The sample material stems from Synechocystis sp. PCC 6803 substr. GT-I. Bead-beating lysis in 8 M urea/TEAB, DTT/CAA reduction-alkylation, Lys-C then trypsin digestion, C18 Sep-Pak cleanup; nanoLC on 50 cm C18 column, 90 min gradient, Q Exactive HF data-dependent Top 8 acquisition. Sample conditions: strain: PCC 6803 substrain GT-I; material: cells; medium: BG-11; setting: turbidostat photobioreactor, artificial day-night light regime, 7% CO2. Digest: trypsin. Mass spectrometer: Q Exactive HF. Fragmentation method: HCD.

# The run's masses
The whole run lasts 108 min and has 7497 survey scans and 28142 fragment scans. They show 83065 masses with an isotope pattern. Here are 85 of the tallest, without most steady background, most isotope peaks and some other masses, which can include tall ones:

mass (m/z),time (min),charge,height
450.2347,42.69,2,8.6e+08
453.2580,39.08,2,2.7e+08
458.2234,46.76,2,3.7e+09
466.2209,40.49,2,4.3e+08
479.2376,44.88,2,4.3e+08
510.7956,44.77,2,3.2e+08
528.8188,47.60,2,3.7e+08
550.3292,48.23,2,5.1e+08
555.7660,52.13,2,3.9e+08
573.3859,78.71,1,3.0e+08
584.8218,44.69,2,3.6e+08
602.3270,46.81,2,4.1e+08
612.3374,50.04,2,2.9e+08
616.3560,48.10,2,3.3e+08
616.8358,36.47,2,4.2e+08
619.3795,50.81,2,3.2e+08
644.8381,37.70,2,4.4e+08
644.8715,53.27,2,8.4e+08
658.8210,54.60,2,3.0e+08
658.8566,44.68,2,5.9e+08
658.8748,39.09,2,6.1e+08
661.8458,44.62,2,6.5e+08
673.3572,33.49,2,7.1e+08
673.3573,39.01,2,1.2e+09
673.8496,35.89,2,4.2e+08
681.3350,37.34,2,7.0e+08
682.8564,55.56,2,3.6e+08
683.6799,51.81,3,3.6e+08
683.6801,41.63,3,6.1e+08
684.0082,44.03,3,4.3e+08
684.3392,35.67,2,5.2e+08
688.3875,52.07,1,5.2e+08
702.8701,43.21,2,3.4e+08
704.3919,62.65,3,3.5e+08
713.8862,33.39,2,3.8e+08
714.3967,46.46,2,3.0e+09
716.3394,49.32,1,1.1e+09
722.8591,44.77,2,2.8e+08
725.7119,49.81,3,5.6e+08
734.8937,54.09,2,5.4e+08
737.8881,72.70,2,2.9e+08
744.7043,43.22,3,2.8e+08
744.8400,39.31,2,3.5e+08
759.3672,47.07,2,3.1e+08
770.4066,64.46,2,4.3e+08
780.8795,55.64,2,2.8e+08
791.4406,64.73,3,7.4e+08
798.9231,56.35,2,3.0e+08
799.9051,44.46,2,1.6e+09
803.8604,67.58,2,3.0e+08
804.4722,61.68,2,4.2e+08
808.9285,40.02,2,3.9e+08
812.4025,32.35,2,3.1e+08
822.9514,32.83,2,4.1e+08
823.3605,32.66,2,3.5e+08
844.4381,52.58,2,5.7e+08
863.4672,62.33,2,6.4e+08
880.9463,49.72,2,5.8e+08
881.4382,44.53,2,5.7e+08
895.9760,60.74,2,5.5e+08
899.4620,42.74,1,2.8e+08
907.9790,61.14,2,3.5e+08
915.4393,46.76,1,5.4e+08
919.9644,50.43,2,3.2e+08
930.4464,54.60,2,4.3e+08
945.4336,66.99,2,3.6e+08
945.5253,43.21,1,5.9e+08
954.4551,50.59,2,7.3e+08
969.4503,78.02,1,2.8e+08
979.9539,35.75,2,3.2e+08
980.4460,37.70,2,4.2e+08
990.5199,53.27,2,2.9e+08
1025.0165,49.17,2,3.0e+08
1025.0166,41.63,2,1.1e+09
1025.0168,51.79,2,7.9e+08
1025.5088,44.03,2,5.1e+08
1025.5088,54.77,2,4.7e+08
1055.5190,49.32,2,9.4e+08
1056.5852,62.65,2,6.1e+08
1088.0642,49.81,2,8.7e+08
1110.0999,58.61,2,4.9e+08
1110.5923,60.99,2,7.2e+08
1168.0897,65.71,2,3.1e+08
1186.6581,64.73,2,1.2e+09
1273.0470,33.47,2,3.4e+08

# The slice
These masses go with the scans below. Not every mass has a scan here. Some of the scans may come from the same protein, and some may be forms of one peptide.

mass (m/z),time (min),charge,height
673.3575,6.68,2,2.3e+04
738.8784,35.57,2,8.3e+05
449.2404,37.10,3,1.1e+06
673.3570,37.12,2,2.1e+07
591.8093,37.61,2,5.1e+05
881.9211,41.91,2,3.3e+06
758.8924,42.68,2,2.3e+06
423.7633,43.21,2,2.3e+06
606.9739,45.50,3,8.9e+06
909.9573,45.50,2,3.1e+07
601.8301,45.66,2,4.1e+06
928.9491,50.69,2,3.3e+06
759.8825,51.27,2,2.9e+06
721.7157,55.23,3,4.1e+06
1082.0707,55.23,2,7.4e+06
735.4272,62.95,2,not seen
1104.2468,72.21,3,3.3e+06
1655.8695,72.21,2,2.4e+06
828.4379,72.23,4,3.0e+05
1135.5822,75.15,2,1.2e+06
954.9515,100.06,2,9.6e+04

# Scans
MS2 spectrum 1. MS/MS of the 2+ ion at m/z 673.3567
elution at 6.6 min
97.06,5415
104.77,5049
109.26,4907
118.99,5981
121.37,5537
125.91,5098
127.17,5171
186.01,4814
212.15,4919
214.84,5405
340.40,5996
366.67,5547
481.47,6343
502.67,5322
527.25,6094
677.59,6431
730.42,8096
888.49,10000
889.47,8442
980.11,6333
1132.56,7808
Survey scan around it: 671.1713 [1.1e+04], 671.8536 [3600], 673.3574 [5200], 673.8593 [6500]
Sequences that fit:
- GGQTLAESSQVLR [60%]
Ions assigned: 889.47: y8+

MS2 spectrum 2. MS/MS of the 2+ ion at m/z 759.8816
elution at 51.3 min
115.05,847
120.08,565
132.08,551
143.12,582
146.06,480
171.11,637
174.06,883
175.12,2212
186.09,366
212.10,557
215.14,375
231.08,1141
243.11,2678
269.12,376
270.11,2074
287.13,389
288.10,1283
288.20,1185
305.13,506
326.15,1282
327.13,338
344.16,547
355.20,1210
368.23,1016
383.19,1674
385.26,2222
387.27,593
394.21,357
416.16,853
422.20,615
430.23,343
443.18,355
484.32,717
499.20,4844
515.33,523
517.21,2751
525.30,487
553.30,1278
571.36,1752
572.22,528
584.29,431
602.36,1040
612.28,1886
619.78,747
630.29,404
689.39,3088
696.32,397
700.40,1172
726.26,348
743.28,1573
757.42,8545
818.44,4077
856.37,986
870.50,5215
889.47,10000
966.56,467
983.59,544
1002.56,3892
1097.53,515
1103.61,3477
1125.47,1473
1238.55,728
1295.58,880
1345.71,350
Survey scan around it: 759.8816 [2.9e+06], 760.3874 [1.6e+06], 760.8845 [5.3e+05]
Sequences that fit:
- (ac)-MGGQTLAESSQVLR [99%]
Ions assigned: 115.05: GG internal, 146.06: a1+, 174.06: b1+, 175.12: y1+, 186.09: GQ internal, 215.14: TL internal, 231.08: b2+, 243.11: GGQ internal, 269.12: GQT-H2O internal, 287.13: GQT internal, 288.10: b3+, 288.20: y2+, 344.16: GGQT internal, 387.27: y3+, 416.16: b4+, 499.20: b5-H2O+, 515.33: y4+, 517.21: b5+, 602.36: y5+, 612.28: b6-H2O+, 630.29: b6+, 689.39: y6+, 818.44: y7+, 889.47: y8+, 1002.56: y9+, 1103.61: y10+, 1345.71: y13+
Another precursor seems to contribute: VAPGDIPTDEEGNIIGESVPIR (3+), giving 171.11: b2+, 385.26: y3+, 484.32: y4+, 553.30: b6+, 571.36: y5+, 700.40: y6+, 757.42: y7+, 870.50: y8+, 983.59: y9+, 1295.58: b13+

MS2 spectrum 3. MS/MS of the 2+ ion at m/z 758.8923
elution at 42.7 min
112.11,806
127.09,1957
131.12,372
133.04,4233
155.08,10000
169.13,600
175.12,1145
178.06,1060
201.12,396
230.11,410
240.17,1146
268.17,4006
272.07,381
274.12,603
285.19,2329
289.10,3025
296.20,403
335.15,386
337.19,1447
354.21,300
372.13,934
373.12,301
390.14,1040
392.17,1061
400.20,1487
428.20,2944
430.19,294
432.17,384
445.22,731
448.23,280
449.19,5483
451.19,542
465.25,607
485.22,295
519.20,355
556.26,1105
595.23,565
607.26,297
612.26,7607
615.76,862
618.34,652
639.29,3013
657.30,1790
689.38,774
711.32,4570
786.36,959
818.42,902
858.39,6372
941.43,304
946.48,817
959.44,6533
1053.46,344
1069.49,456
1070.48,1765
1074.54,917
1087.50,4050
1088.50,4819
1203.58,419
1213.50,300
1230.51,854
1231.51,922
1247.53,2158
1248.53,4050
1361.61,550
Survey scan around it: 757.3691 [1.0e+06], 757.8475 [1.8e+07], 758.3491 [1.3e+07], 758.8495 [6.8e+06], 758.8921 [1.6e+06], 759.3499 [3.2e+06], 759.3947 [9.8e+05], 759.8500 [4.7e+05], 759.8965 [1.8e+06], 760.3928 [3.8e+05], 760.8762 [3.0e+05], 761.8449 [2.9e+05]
Sequences that fit:
- LSLEQQEAGLMAAR [90%]
Ions assigned: 175.12: y1+, 201.12: b2+, 296.20: b3-H2O+, 448.23: y4+, 618.34: y6+, 689.38: y7+, 818.42: y8+, 946.48: y9+, 1074.54: y10+, 1203.58: y11+

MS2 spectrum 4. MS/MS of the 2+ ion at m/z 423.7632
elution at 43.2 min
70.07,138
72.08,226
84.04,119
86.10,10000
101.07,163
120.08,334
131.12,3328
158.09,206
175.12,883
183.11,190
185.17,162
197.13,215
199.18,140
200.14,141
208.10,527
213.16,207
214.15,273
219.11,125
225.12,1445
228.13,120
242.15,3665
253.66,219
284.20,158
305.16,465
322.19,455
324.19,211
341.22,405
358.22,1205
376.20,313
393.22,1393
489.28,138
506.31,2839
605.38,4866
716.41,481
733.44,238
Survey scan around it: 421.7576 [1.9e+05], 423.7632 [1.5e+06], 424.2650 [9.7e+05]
Sequences that fit:
- LQVLAFR [99%]
Ions assigned: 72.08: imm. V, 84.04: imm. Q-NH3, 86.10: imm. L/I, 101.07: imm. Q, 120.08: imm. F, 158.09: y1-NH3+, 175.12: y1+, 185.17: VL-CO internal, 200.14: QV-CO internal, 213.16: VL internal, 214.15: a2+, 219.11: AF internal, 225.12: b2-NH3+, 228.13: QV internal, 242.15: b2+, 253.66: y4++, 284.20: VLA internal, 305.16: y2-NH3+, 322.19: y2+, 324.19: b3-NH3+, 341.22: b3+, 376.20: y3-NH3+, 393.22: y3+, 489.28: y4-NH3+, 506.31: y4+, 605.38: y5+, 716.41: y6-NH3+, 733.44: y6+

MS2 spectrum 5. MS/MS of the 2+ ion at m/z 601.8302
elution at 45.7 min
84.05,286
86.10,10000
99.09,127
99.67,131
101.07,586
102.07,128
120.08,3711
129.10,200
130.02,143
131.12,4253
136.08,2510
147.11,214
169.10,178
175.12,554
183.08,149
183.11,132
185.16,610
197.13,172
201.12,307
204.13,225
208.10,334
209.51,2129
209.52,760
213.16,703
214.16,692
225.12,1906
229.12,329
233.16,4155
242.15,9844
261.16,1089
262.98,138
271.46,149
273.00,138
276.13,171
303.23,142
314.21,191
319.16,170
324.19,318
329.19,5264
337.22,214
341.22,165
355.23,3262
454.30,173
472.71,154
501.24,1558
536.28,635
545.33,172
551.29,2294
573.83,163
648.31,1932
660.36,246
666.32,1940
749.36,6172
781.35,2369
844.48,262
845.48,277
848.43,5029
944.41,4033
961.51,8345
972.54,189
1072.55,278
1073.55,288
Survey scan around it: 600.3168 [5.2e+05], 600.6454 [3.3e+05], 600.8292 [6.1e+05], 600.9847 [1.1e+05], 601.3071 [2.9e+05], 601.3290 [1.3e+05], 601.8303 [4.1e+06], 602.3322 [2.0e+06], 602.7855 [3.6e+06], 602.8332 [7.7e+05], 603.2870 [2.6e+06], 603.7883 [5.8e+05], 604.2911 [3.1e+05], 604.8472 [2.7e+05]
Sequences that fit:
- LQLVTFGDGPR [99%]
Ions assigned: 84.05: imm. Q-NH3, 86.10: imm. L/I, 101.07: imm. Q, 120.08: imm. F, 175.12: y1+, 183.11: VT-H2O internal, 185.16: LV-CO internal, 201.12: VT internal, 213.16: LV internal, 214.16: a2+, 225.12: b2-NH3+, 242.15: b2+, 314.21: LVT internal, 329.19: y3+, 337.22: b3-H2O+, 341.22: QLV internal, 355.23: b3+, 454.30: b4+, 501.24: y5+, 536.28: y10-H2O++, 648.31: y6+, 749.36: y7+, 848.43: y8+, 961.51: y9+, 1072.55: y10-NH3+, 1073.55: y10-NH3+ iso1

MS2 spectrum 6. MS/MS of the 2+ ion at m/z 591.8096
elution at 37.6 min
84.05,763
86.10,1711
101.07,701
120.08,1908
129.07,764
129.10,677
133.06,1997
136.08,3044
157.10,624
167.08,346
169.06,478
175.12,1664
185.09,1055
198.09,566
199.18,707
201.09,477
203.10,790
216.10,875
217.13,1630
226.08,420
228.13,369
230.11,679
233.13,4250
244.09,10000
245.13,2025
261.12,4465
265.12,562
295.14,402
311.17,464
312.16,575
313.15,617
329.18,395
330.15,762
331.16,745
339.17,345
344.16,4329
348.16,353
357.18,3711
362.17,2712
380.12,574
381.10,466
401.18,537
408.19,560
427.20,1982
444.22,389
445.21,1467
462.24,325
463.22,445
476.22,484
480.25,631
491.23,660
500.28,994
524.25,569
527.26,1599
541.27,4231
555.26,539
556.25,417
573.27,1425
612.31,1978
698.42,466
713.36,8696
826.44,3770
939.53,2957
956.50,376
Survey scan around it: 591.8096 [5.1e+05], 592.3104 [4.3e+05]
Sequences that fit:
- N(deam)QLITAPGPDR [70%]
- NQ(deam)LITAPGPDR [25%]
Ions assigned, taking the likeliest candidate: 84.05: imm. Q-NH3, 86.10: imm. L/I, 101.07: imm. Q, 175.12: y1+, 216.10: a2+, 226.08: b2-H2O+, 244.09: b2+, 329.18: a3+, 339.17: b3-H2O+, 357.18: b3+, 427.20: y4-NH3+, 444.22: y4+, 524.25: y5-NH3+, 541.27: y5+, 612.31: y6+, 713.36: y7+, 826.44: y8+, 939.53: y9+

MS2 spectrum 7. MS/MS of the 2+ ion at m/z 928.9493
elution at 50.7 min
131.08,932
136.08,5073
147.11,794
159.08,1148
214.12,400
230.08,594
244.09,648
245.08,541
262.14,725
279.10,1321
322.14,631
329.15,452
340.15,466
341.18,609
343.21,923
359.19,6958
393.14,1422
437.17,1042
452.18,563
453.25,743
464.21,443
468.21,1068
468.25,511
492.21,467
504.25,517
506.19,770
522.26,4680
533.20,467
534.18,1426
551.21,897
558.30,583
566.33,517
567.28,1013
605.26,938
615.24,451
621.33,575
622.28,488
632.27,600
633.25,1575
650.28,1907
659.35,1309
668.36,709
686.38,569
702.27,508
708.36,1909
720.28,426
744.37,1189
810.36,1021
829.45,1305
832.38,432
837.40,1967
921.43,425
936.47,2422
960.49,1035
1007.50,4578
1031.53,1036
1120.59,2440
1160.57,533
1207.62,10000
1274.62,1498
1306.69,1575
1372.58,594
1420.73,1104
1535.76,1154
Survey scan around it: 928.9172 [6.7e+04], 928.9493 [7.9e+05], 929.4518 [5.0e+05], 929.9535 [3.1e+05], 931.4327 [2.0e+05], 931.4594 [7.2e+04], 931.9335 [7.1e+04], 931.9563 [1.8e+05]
Sequences that fit:
- SAYDNVSLAVESVYPDK [99%]
Ions assigned: 131.08: a2+, 136.08: imm. Y, 147.11: y1+, 159.08: b2+, 214.12: NV internal, 230.08: DN internal, 262.14: y2+, 279.10: YD internal, 322.14: b3+, 329.15: DNV internal, 341.18: y3-H2O+, 359.19: y3+, 393.14: YDN internal, 437.17: b4+, 492.21: YDNV internal, 504.25: y4-H2O+, 522.26: y4+, 533.20: b5-H2O+, 534.18: b5-NH3+, 551.21: b5+, 621.33: y5+, 622.28: a6+, 632.27: b6-H2O+, 633.25: b6-NH3+, 650.28: b6+, 708.36: y6+, 720.28: b7-NH3+, 832.38: b8-H2O+, 837.40: y7+, 921.43: b9+, 936.47: y8+, 1007.50: y9+, 1120.59: y10+, 1207.62: y11+, 1306.69: y12+, 1420.73: y13+, 1535.76: y14+

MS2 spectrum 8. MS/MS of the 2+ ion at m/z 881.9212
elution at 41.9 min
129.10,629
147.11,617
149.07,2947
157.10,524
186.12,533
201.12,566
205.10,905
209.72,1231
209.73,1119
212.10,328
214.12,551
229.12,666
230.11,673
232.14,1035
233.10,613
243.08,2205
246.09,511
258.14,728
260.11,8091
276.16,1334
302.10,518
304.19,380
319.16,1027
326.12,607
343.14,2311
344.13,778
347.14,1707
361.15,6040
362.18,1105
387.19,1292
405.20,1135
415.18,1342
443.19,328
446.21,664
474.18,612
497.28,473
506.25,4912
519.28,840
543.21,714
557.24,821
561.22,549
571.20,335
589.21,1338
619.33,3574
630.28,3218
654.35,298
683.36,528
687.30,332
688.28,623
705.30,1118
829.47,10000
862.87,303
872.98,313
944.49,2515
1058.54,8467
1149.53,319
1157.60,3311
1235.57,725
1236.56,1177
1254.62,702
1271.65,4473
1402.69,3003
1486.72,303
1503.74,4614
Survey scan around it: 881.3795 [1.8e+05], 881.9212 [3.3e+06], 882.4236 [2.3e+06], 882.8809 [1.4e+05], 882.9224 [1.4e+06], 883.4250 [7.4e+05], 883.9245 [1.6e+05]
Sequences that fit:
- MQTMNVNDPILTEEK [99%]
Ions assigned: 129.10: y1-H2O+, 147.11: y1+, 186.12: NV-CO internal, 205.10: TM-CO internal, 212.10: QT-H2O internal, 214.12: NV internal, 230.11: QT internal, 233.10: TM internal, 243.08: b2-NH3+, 246.09: MN internal, 258.14: y2-H2O+, 260.11: b2+, 276.16: y2+, 343.14: b3-H2O+, 344.13: b3-NH3+, 347.14: TMN internal, 361.15: b3+, 387.19: y3-H2O+, 405.20: y3+, 443.19: NVND internal, 446.21: TMNV internal, 474.18: b4-H2O+, 506.25: y4+, 589.21: b5-NH3+, 619.33: y5+, 683.36: PILTEE internal, 687.30: b6-H2O+, 688.28: b6-NH3+, 705.30: b6+, 829.47: y7+, 944.49: y8+, 1058.54: y9+, 1157.60: y10+, 1254.62: y11-NH3+, 1271.65: y11+, 1402.69: y12+, 1486.72: y13-NH3+, 1503.74: y13+

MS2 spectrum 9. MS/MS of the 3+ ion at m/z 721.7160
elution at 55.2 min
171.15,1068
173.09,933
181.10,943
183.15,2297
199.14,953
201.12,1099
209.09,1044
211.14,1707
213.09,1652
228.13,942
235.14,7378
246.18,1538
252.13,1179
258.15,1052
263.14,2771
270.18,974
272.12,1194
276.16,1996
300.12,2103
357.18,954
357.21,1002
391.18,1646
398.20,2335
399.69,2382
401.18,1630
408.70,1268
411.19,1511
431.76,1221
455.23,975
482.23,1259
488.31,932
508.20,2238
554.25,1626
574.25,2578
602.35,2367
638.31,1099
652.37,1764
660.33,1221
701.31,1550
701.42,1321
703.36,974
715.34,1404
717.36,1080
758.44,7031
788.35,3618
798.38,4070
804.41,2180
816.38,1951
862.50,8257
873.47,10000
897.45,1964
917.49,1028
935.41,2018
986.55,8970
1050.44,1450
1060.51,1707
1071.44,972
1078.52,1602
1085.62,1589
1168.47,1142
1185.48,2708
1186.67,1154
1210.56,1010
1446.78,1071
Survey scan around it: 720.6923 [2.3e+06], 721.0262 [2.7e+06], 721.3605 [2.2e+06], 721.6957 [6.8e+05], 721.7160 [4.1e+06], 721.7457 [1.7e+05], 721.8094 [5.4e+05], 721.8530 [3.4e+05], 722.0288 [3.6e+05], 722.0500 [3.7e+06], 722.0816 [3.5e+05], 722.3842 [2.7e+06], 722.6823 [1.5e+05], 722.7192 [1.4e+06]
Sequences that fit:
- VYPTAQGPYTVLDGVNLEVK [99%]
Ions assigned: 235.14: a2+, 246.18: y2+, 263.14: b2+, 272.12: DGV internal, 357.18: NLE internal, 357.21: y3-H2O+, 398.20: PTAQ internal, 455.23: PTAQG internal, 488.31: y4+, 602.35: y5+, 660.33: b6+, 701.42: y6+, 717.36: b7+, 758.44: y7+, 873.47: y8+, 986.55: y9+, 1060.51: b10-H2O+, 1078.52: b10+, 1085.62: y10+, 1186.67: y11+, 1446.78: y13+
Another precursor seems to contribute: EALDDHDFQNIPILSYAAK (3+), giving 652.37: y6+, 862.50: y8+, 1071.44: b9+, 1185.48: b10+

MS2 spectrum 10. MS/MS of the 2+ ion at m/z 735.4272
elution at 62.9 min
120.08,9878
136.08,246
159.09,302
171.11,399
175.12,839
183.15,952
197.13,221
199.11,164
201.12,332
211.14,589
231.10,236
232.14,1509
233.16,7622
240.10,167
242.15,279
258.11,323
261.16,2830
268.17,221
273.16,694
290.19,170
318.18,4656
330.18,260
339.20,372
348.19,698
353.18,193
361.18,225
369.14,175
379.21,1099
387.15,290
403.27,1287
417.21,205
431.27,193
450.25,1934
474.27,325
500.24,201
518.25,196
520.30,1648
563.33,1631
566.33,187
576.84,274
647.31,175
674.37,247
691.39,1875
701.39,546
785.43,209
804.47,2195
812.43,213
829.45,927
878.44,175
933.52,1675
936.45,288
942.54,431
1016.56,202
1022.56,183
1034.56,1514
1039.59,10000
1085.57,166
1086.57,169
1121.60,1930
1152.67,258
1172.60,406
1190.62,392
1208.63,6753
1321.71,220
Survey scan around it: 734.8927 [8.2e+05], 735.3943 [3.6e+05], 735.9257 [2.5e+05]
Sequences that fit:
- LGFIPIQNIIEGR [99%]
Ions assigned: 120.08: imm. F, 171.11: b2+, 175.12: y1+, 183.15: IP-CO internal, 211.14: IP internal, 232.14: y2+, 242.15: IQ internal, 290.19: a3+, 318.18: b3+, 339.20: PIQ internal, 361.18: y3+, 403.27: a4+, 431.27: b4+, 474.27: y4+, 520.30: y9++, 566.33: PIQNI internal, 576.84: y10++, 701.39: y6+, 812.43: y7-NH3+, 829.45: y7+, 942.54: y8+, 1022.56: y9-NH3+, 1039.59: y9+, 1152.67: y10+
Another precursor seems to contribute: FLSSTELQIAFGR (2+), giving 261.16: b2+, 348.19: b3+, 379.21: y3+, 450.25: y4+, 563.33: y5+, 691.39: y6+, 804.47: y7+, 933.52: y8+, 1034.56: y9+, 1121.60: y10+, 1208.63: y11+, 1321.71: y12+

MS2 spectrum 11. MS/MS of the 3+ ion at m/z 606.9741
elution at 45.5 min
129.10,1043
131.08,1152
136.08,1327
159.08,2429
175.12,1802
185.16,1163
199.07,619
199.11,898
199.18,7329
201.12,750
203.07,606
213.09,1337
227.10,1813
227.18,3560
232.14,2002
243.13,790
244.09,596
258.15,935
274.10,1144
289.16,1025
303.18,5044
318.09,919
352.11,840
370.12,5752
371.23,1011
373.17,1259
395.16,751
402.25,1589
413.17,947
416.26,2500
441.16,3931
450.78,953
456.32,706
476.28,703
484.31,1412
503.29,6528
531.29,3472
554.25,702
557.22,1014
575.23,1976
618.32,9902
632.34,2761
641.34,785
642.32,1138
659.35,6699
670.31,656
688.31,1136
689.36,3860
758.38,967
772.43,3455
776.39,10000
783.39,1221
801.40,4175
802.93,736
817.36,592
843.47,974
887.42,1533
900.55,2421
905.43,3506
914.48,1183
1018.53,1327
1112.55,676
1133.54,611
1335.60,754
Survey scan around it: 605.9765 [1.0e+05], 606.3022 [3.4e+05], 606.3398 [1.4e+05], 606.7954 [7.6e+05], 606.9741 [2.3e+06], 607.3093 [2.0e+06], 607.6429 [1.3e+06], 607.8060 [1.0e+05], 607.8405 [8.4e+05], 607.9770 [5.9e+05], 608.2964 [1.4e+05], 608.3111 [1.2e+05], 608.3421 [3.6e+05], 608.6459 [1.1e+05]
Sequences that fit:
- IITGVDSDLESADSLAGR [99%]
Ions assigned: 131.08: TG-CO internal, 159.08: TG internal, 175.12: y1+, 199.18: a2+, 201.12: SL internal, 203.07: DS internal, 227.18: b2+, 232.14: y2+, 243.13: LE internal, 258.15: TGV internal, 274.10: SAD internal, 303.18: y3+, 318.09: DSD internal, 371.23: ITGV internal, 373.17: TGVD internal, 416.26: y4+, 456.32: a5+, 484.31: b5+, 503.29: y5+, 618.32: y6+, 689.36: y7+, 758.38: y8-H2O+, 776.39: y8+, 783.39: b8-H2O+, 801.40: b8+, 887.42: y9-H2O+, 905.43: y9+, 914.48: b9+, 1112.55: b11-H2O+, 1133.54: y11+, 1335.60: y13+

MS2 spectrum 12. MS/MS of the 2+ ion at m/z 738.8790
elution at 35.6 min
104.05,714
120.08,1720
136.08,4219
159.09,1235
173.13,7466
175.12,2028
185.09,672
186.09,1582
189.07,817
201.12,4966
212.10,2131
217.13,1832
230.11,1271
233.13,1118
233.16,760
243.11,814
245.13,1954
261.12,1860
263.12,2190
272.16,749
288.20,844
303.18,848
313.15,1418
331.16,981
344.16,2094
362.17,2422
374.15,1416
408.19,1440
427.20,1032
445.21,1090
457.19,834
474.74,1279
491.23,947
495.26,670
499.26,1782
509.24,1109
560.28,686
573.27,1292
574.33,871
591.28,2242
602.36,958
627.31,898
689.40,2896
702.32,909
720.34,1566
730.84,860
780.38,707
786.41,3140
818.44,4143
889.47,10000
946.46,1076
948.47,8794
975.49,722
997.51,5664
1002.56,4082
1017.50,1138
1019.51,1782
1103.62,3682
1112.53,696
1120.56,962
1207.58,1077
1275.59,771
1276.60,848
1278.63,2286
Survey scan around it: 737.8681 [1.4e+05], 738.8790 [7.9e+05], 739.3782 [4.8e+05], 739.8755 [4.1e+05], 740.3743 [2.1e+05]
Relative to scan 2, the neutral mass is about 42.01 Da lighter. Shared peaks include scan 2's y1+, y2+, y5+, y6+, y7+, y8+, y9+ and y10+. Moved by the same mass: scan 2's b2+ to 189.07, b4+ to 374.15.
Sequences that fit:
- MGGQTLAESSQVLR [99%]
Ions assigned: 104.05: imm. M, 175.12: y1+, 189.07: b2+, 243.11: GGQ internal, 288.20: y2+, 374.15: b4+, 457.19: b5-H2O+, 602.36: y5+, 689.40: y6+, 818.44: y7+, 889.47: y8+, 1002.56: y9+, 1103.62: y10+
Another precursor seems to contribute: TVASTAPAFC(cam)QGIR (2+), giving 201.12: b2+, 272.16: b3+, 780.38: y6+, 948.47: y8+, 1019.51: y9+, 1120.56: y10+, 1207.58: y11+, 1278.63: y12+

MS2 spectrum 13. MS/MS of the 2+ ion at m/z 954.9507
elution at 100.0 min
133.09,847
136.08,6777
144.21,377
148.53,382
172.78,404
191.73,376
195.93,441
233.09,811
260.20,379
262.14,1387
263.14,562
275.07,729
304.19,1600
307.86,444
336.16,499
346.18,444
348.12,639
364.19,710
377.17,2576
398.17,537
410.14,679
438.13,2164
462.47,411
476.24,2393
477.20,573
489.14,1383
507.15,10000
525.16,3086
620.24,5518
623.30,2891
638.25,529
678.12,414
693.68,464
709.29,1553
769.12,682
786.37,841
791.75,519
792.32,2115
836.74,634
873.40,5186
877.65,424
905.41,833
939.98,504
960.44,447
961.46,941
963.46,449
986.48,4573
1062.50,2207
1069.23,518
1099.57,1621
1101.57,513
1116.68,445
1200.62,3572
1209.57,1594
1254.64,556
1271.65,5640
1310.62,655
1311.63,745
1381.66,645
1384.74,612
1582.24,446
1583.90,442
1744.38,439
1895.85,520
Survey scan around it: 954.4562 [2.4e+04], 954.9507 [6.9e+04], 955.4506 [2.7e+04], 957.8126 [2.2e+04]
Sequences that fit:
- (fo)-MDYSIATLLSYFVDDK [90%]
Ions assigned: 136.08: imm. Y, 262.14: y2+, 275.07: b2+, 346.18: YSI-H2O internal, 364.19: YSI internal, 377.17: y3+, 398.17: SYF internal, 410.14: a3+, 438.13: b3+, 476.24: y4+, 477.20: FVDD internal, 507.15: b4-H2O+, 525.16: b4+, 620.24: b5-H2O+, 623.30: y5+, 638.25: b5+, 709.29: b6+, 786.37: y6+, 792.32: b7-H2O+, 873.40: y7+, 905.41: b8-H2O+, 986.48: y8+, 1099.57: y9+, 1200.62: y10+, 1254.64: y11-NH3+, 1271.65: y11+, 1384.74: y12+

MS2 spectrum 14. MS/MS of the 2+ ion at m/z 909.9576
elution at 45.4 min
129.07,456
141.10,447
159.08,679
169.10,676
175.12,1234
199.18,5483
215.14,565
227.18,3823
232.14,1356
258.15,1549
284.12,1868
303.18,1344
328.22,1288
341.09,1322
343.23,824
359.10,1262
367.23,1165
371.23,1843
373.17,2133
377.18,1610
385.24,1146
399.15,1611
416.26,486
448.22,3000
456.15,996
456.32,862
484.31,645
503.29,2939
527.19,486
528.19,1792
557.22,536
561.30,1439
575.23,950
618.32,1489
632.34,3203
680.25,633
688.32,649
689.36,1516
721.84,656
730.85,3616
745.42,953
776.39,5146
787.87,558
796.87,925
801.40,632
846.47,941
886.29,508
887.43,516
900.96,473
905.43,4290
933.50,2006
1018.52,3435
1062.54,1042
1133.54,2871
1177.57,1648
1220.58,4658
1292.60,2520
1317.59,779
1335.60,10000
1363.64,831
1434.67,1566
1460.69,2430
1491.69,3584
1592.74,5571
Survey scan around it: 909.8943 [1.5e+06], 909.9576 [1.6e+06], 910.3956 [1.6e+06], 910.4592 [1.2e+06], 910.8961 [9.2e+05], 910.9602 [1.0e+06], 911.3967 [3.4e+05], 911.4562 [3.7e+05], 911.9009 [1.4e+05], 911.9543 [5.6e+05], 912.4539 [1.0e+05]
The same neutral mass as scan 11, in a different charge state and at about the same time. The peaks in common include that scan's y4+, y5+, y6+, y7+, y8+, y9+, y11+ and y13+.
Sequences that fit:
- IITGVDSDLESADSLAGR [99%]
Ions assigned: 129.07: AG internal, 159.08: TG internal, 175.12: y1+, 199.18: a2+, 215.14: IT internal, 227.18: b2+, 232.14: y2+, 258.15: TGV internal, 303.18: y3+, 328.22: b3+, 367.23: b4-H2O+, 371.23: ITGV internal, 373.17: TGVD internal, 385.24: b4+, 416.26: y4+, 456.32: a5+, 484.31: b5+, 503.29: y5+, 618.32: y6+, 689.36: y7+, 776.39: y8+, 787.87: y16-H2O++, 796.87: y16++, 801.40: b8+, 887.43: y9-H2O+, 900.96: prec-H2O++, 905.43: y9+, 1018.52: y10+, 1133.54: y11+, 1220.58: y12+, 1317.59: y13-H2O+, 1335.60: y13+, 1434.67: y14+, 1491.69: y15+, 1592.74: y16+

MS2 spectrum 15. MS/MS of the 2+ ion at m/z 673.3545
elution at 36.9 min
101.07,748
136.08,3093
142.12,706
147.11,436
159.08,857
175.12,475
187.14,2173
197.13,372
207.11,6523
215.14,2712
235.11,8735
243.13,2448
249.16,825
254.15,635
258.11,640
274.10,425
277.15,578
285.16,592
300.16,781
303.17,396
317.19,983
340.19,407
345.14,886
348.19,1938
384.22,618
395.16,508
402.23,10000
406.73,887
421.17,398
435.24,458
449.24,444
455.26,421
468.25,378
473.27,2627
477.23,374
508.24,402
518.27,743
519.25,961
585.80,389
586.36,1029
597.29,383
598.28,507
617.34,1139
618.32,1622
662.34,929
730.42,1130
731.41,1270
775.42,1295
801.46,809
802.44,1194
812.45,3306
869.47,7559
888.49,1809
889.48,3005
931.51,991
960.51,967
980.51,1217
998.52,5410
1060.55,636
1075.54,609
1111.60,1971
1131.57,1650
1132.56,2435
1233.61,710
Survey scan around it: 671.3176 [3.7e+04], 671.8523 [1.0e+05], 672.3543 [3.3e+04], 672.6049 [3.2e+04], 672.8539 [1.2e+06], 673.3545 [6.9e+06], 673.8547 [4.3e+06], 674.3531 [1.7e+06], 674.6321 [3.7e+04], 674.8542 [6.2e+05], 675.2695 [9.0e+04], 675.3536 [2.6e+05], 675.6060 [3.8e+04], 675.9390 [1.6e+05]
Sequences that fit:
- AYIEGPELAPGTK [99%]
Ions assigned: 136.08: imm. Y, 147.11: y1+, 159.08: GT internal, 207.11: a2+, 215.14: IE-CO internal, 235.11: b2+, 243.13: IE internal, 249.16: YI-CO internal, 277.15: YI internal, 300.16: IEG internal, 340.19: PEL internal, 348.19: b3+, 384.22: y4-H2O+, 402.23: y4+, 406.73: y8++, 435.24: y9++, 449.24: a4+, 455.26: y5-H2O+, 473.27: y5+, 477.23: b4+, 586.36: y6+, 812.45: y8+, 869.47: y9+, 980.51: y10-H2O+, 998.52: y10+, 1111.60: y11+
Another precursor seems to contribute: VGQEGVISLEEGK (2+), giving 285.16: b3+, 662.34: y6+, 775.42: y7+, 931.51: y9+, 1060.55: y10+

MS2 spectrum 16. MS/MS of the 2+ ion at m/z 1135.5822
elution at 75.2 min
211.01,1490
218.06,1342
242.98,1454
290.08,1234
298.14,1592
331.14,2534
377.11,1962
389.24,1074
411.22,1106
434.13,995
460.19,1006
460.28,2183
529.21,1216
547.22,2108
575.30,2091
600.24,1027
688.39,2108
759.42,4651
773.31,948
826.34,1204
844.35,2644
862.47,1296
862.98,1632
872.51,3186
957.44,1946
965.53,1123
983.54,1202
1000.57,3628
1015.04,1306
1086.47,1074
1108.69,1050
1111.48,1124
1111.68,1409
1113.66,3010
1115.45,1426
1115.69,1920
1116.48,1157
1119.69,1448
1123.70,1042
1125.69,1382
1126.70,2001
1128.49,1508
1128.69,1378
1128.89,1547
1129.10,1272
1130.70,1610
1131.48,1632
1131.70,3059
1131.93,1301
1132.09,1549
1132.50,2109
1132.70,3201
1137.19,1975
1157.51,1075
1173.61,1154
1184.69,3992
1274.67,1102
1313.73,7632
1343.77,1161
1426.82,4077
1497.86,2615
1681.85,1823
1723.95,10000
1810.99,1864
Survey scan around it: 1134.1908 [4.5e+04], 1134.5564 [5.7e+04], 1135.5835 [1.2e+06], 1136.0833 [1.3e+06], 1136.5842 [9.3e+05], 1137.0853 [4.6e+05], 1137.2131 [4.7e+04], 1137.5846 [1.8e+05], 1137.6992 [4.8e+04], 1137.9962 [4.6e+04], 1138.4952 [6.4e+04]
Sequences that fit:
- LGC(cam)ESPEAIEALQIALDALEK [99%]
Ions assigned: 218.06: GC(cam) internal, 290.08: C(cam)E internal, 298.14: PEA internal, 331.14: b3+, 377.11: C(cam)ES internal, 389.24: y3+, 411.22: PEAI internal, 434.13: GC(cam)ES internal, 460.19: b4+, 460.28: y4+, 529.21: b5-H2O+, 547.22: b5+, 575.30: y5+, 688.39: y6+, 759.42: y7+, 773.31: b7+, 826.34: b8-H2O+, 844.35: b8+, 862.47: y16++, 862.98: y16++ iso1, 872.51: y8+, 957.44: b9+, 983.54: y9-NH3+, 1000.57: y9+, 1086.47: b10+, 1113.66: y10+, 1157.51: b11+, 1184.69: y11+, 1313.73: y12+, 1426.82: y13+, 1497.86: y14+, 1723.95: y16+, 1810.99: y17+

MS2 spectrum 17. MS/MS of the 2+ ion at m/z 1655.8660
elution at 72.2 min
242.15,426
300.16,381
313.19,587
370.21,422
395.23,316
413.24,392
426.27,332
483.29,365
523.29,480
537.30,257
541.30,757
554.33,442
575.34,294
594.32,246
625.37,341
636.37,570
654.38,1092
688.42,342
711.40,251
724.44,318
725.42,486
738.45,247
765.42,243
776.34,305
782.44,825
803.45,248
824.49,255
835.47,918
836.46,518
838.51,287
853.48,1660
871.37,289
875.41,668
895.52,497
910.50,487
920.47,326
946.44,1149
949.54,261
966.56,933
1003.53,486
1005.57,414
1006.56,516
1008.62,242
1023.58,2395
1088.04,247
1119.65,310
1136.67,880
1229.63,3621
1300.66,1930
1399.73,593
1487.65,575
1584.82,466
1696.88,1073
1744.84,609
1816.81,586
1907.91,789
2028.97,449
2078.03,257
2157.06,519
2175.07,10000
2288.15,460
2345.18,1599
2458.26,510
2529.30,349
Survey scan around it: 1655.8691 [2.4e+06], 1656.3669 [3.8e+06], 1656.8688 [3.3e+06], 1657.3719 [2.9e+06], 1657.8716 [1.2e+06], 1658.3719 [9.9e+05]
Sequences that fit:
- EVALQLQALGIPGLYC(cam)GQVAPEGE(me)DLTDIVK [85%]
Ions assigned: 242.15: LQ internal, 300.16: b3+, 313.19: ALQ internal, 370.21: QLQ internal, 395.23: b4-H2O+, 413.24: b4+, 426.27: ALQL internal, 483.29: LQLQ internal, 523.29: b5-H2O+, 541.30: b5+, 575.34: y5+, 636.37: b6-H2O+, 654.38: b6+, 688.42: y6+, 765.42: b7-NH3+, 782.44: b7+, 803.45: y7+, 835.47: b8-H2O+, 853.48: b8+, 949.54: b9-NH3+, 966.56: b9+, 1003.53: y9+, 1005.57: b10-H2O+, 1006.56: b10-NH3+, 1023.58: b10+, 1088.04: y20++, 1119.65: b11-NH3+, 1136.67: b11+, 1229.63: y11+, 1300.66: y12+, 1399.73: y13+, 1584.82: y15+, 1744.84: y16+, 1907.91: y17+, 2078.03: y19+, 2157.06: y20-H2O+, 2175.07: y20+, 2288.15: y21+, 2345.18: y22+, 2458.26: y23+, 2529.30: y24+

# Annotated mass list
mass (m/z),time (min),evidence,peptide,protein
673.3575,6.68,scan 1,GGQTLAESSQVLR (uncertain),"ycf4, if the peptide is right"
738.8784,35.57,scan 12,MGGQTLAESSQVLR,ycf4
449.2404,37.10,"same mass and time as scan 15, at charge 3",AYIEGPELAPGTK,pyrE
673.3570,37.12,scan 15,AYIEGPELAPGTK,pyrE
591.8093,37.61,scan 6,N(deam)QLITAPGPDR (site uncertain),nrtD
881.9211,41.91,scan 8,MQTMNVNDPILTEEK,nrtD
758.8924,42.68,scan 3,LSLEQQEAGLMAAR,Slr1270 protein (P74182)
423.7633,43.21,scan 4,LQVLAFR,mgtE
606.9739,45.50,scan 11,IITGVDSDLESADSLAGR,Sll0224 protein (P72707)
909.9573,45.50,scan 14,IITGVDSDLESADSLAGR,Sll0224 protein (P72707)
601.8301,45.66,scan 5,LQLVTFGDGPR,zam
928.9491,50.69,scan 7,SAYDNVSLAVESVYPDK,nrtD
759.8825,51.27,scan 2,(ac)-MGGQTLAESSQVLR,ycf4
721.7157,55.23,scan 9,VYPTAQGPYTVLDGVNLEVK,nrtD
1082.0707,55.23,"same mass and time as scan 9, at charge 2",VYPTAQGPYTVLDGVNLEVK,nrtD
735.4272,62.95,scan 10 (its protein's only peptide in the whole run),LGFIPIQNIIEGR,Slr6016 protein (Q6YRS9) (rests on one peptide)
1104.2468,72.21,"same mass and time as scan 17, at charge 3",EVALQLQALGIPGLYC(cam)GQVAPEGE(me)DLTDIVK,zam
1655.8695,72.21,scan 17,EVALQLQALGIPGLYC(cam)GQVAPEGE(me)DLTDIVK,zam
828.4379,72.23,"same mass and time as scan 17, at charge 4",EVALQLQALGIPGLYC(cam)GQVAPEGE(me)DLTDIVK,zam
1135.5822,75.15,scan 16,LGC(cam)ESPEAIEALQIALDALEK,zam
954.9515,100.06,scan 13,(fo)-MDYSIATLLSYFVDDK,zam

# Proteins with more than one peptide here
- Scans 5, 13, 16 and 17: 4 peptides of Acetazolamide conferring resistance protein zam (zam, Q46363). These scans cover residues 1-16, 27-47, 252-262 and 457-487 of its 782 residues.
- Scans 6, 7, 8 and 9: 4 peptides of Nitrate transport protein NrtD (nrtD, P73449). These scans cover residues 1-15, 27-46, 83-93 and 107-123 of its 332 residues.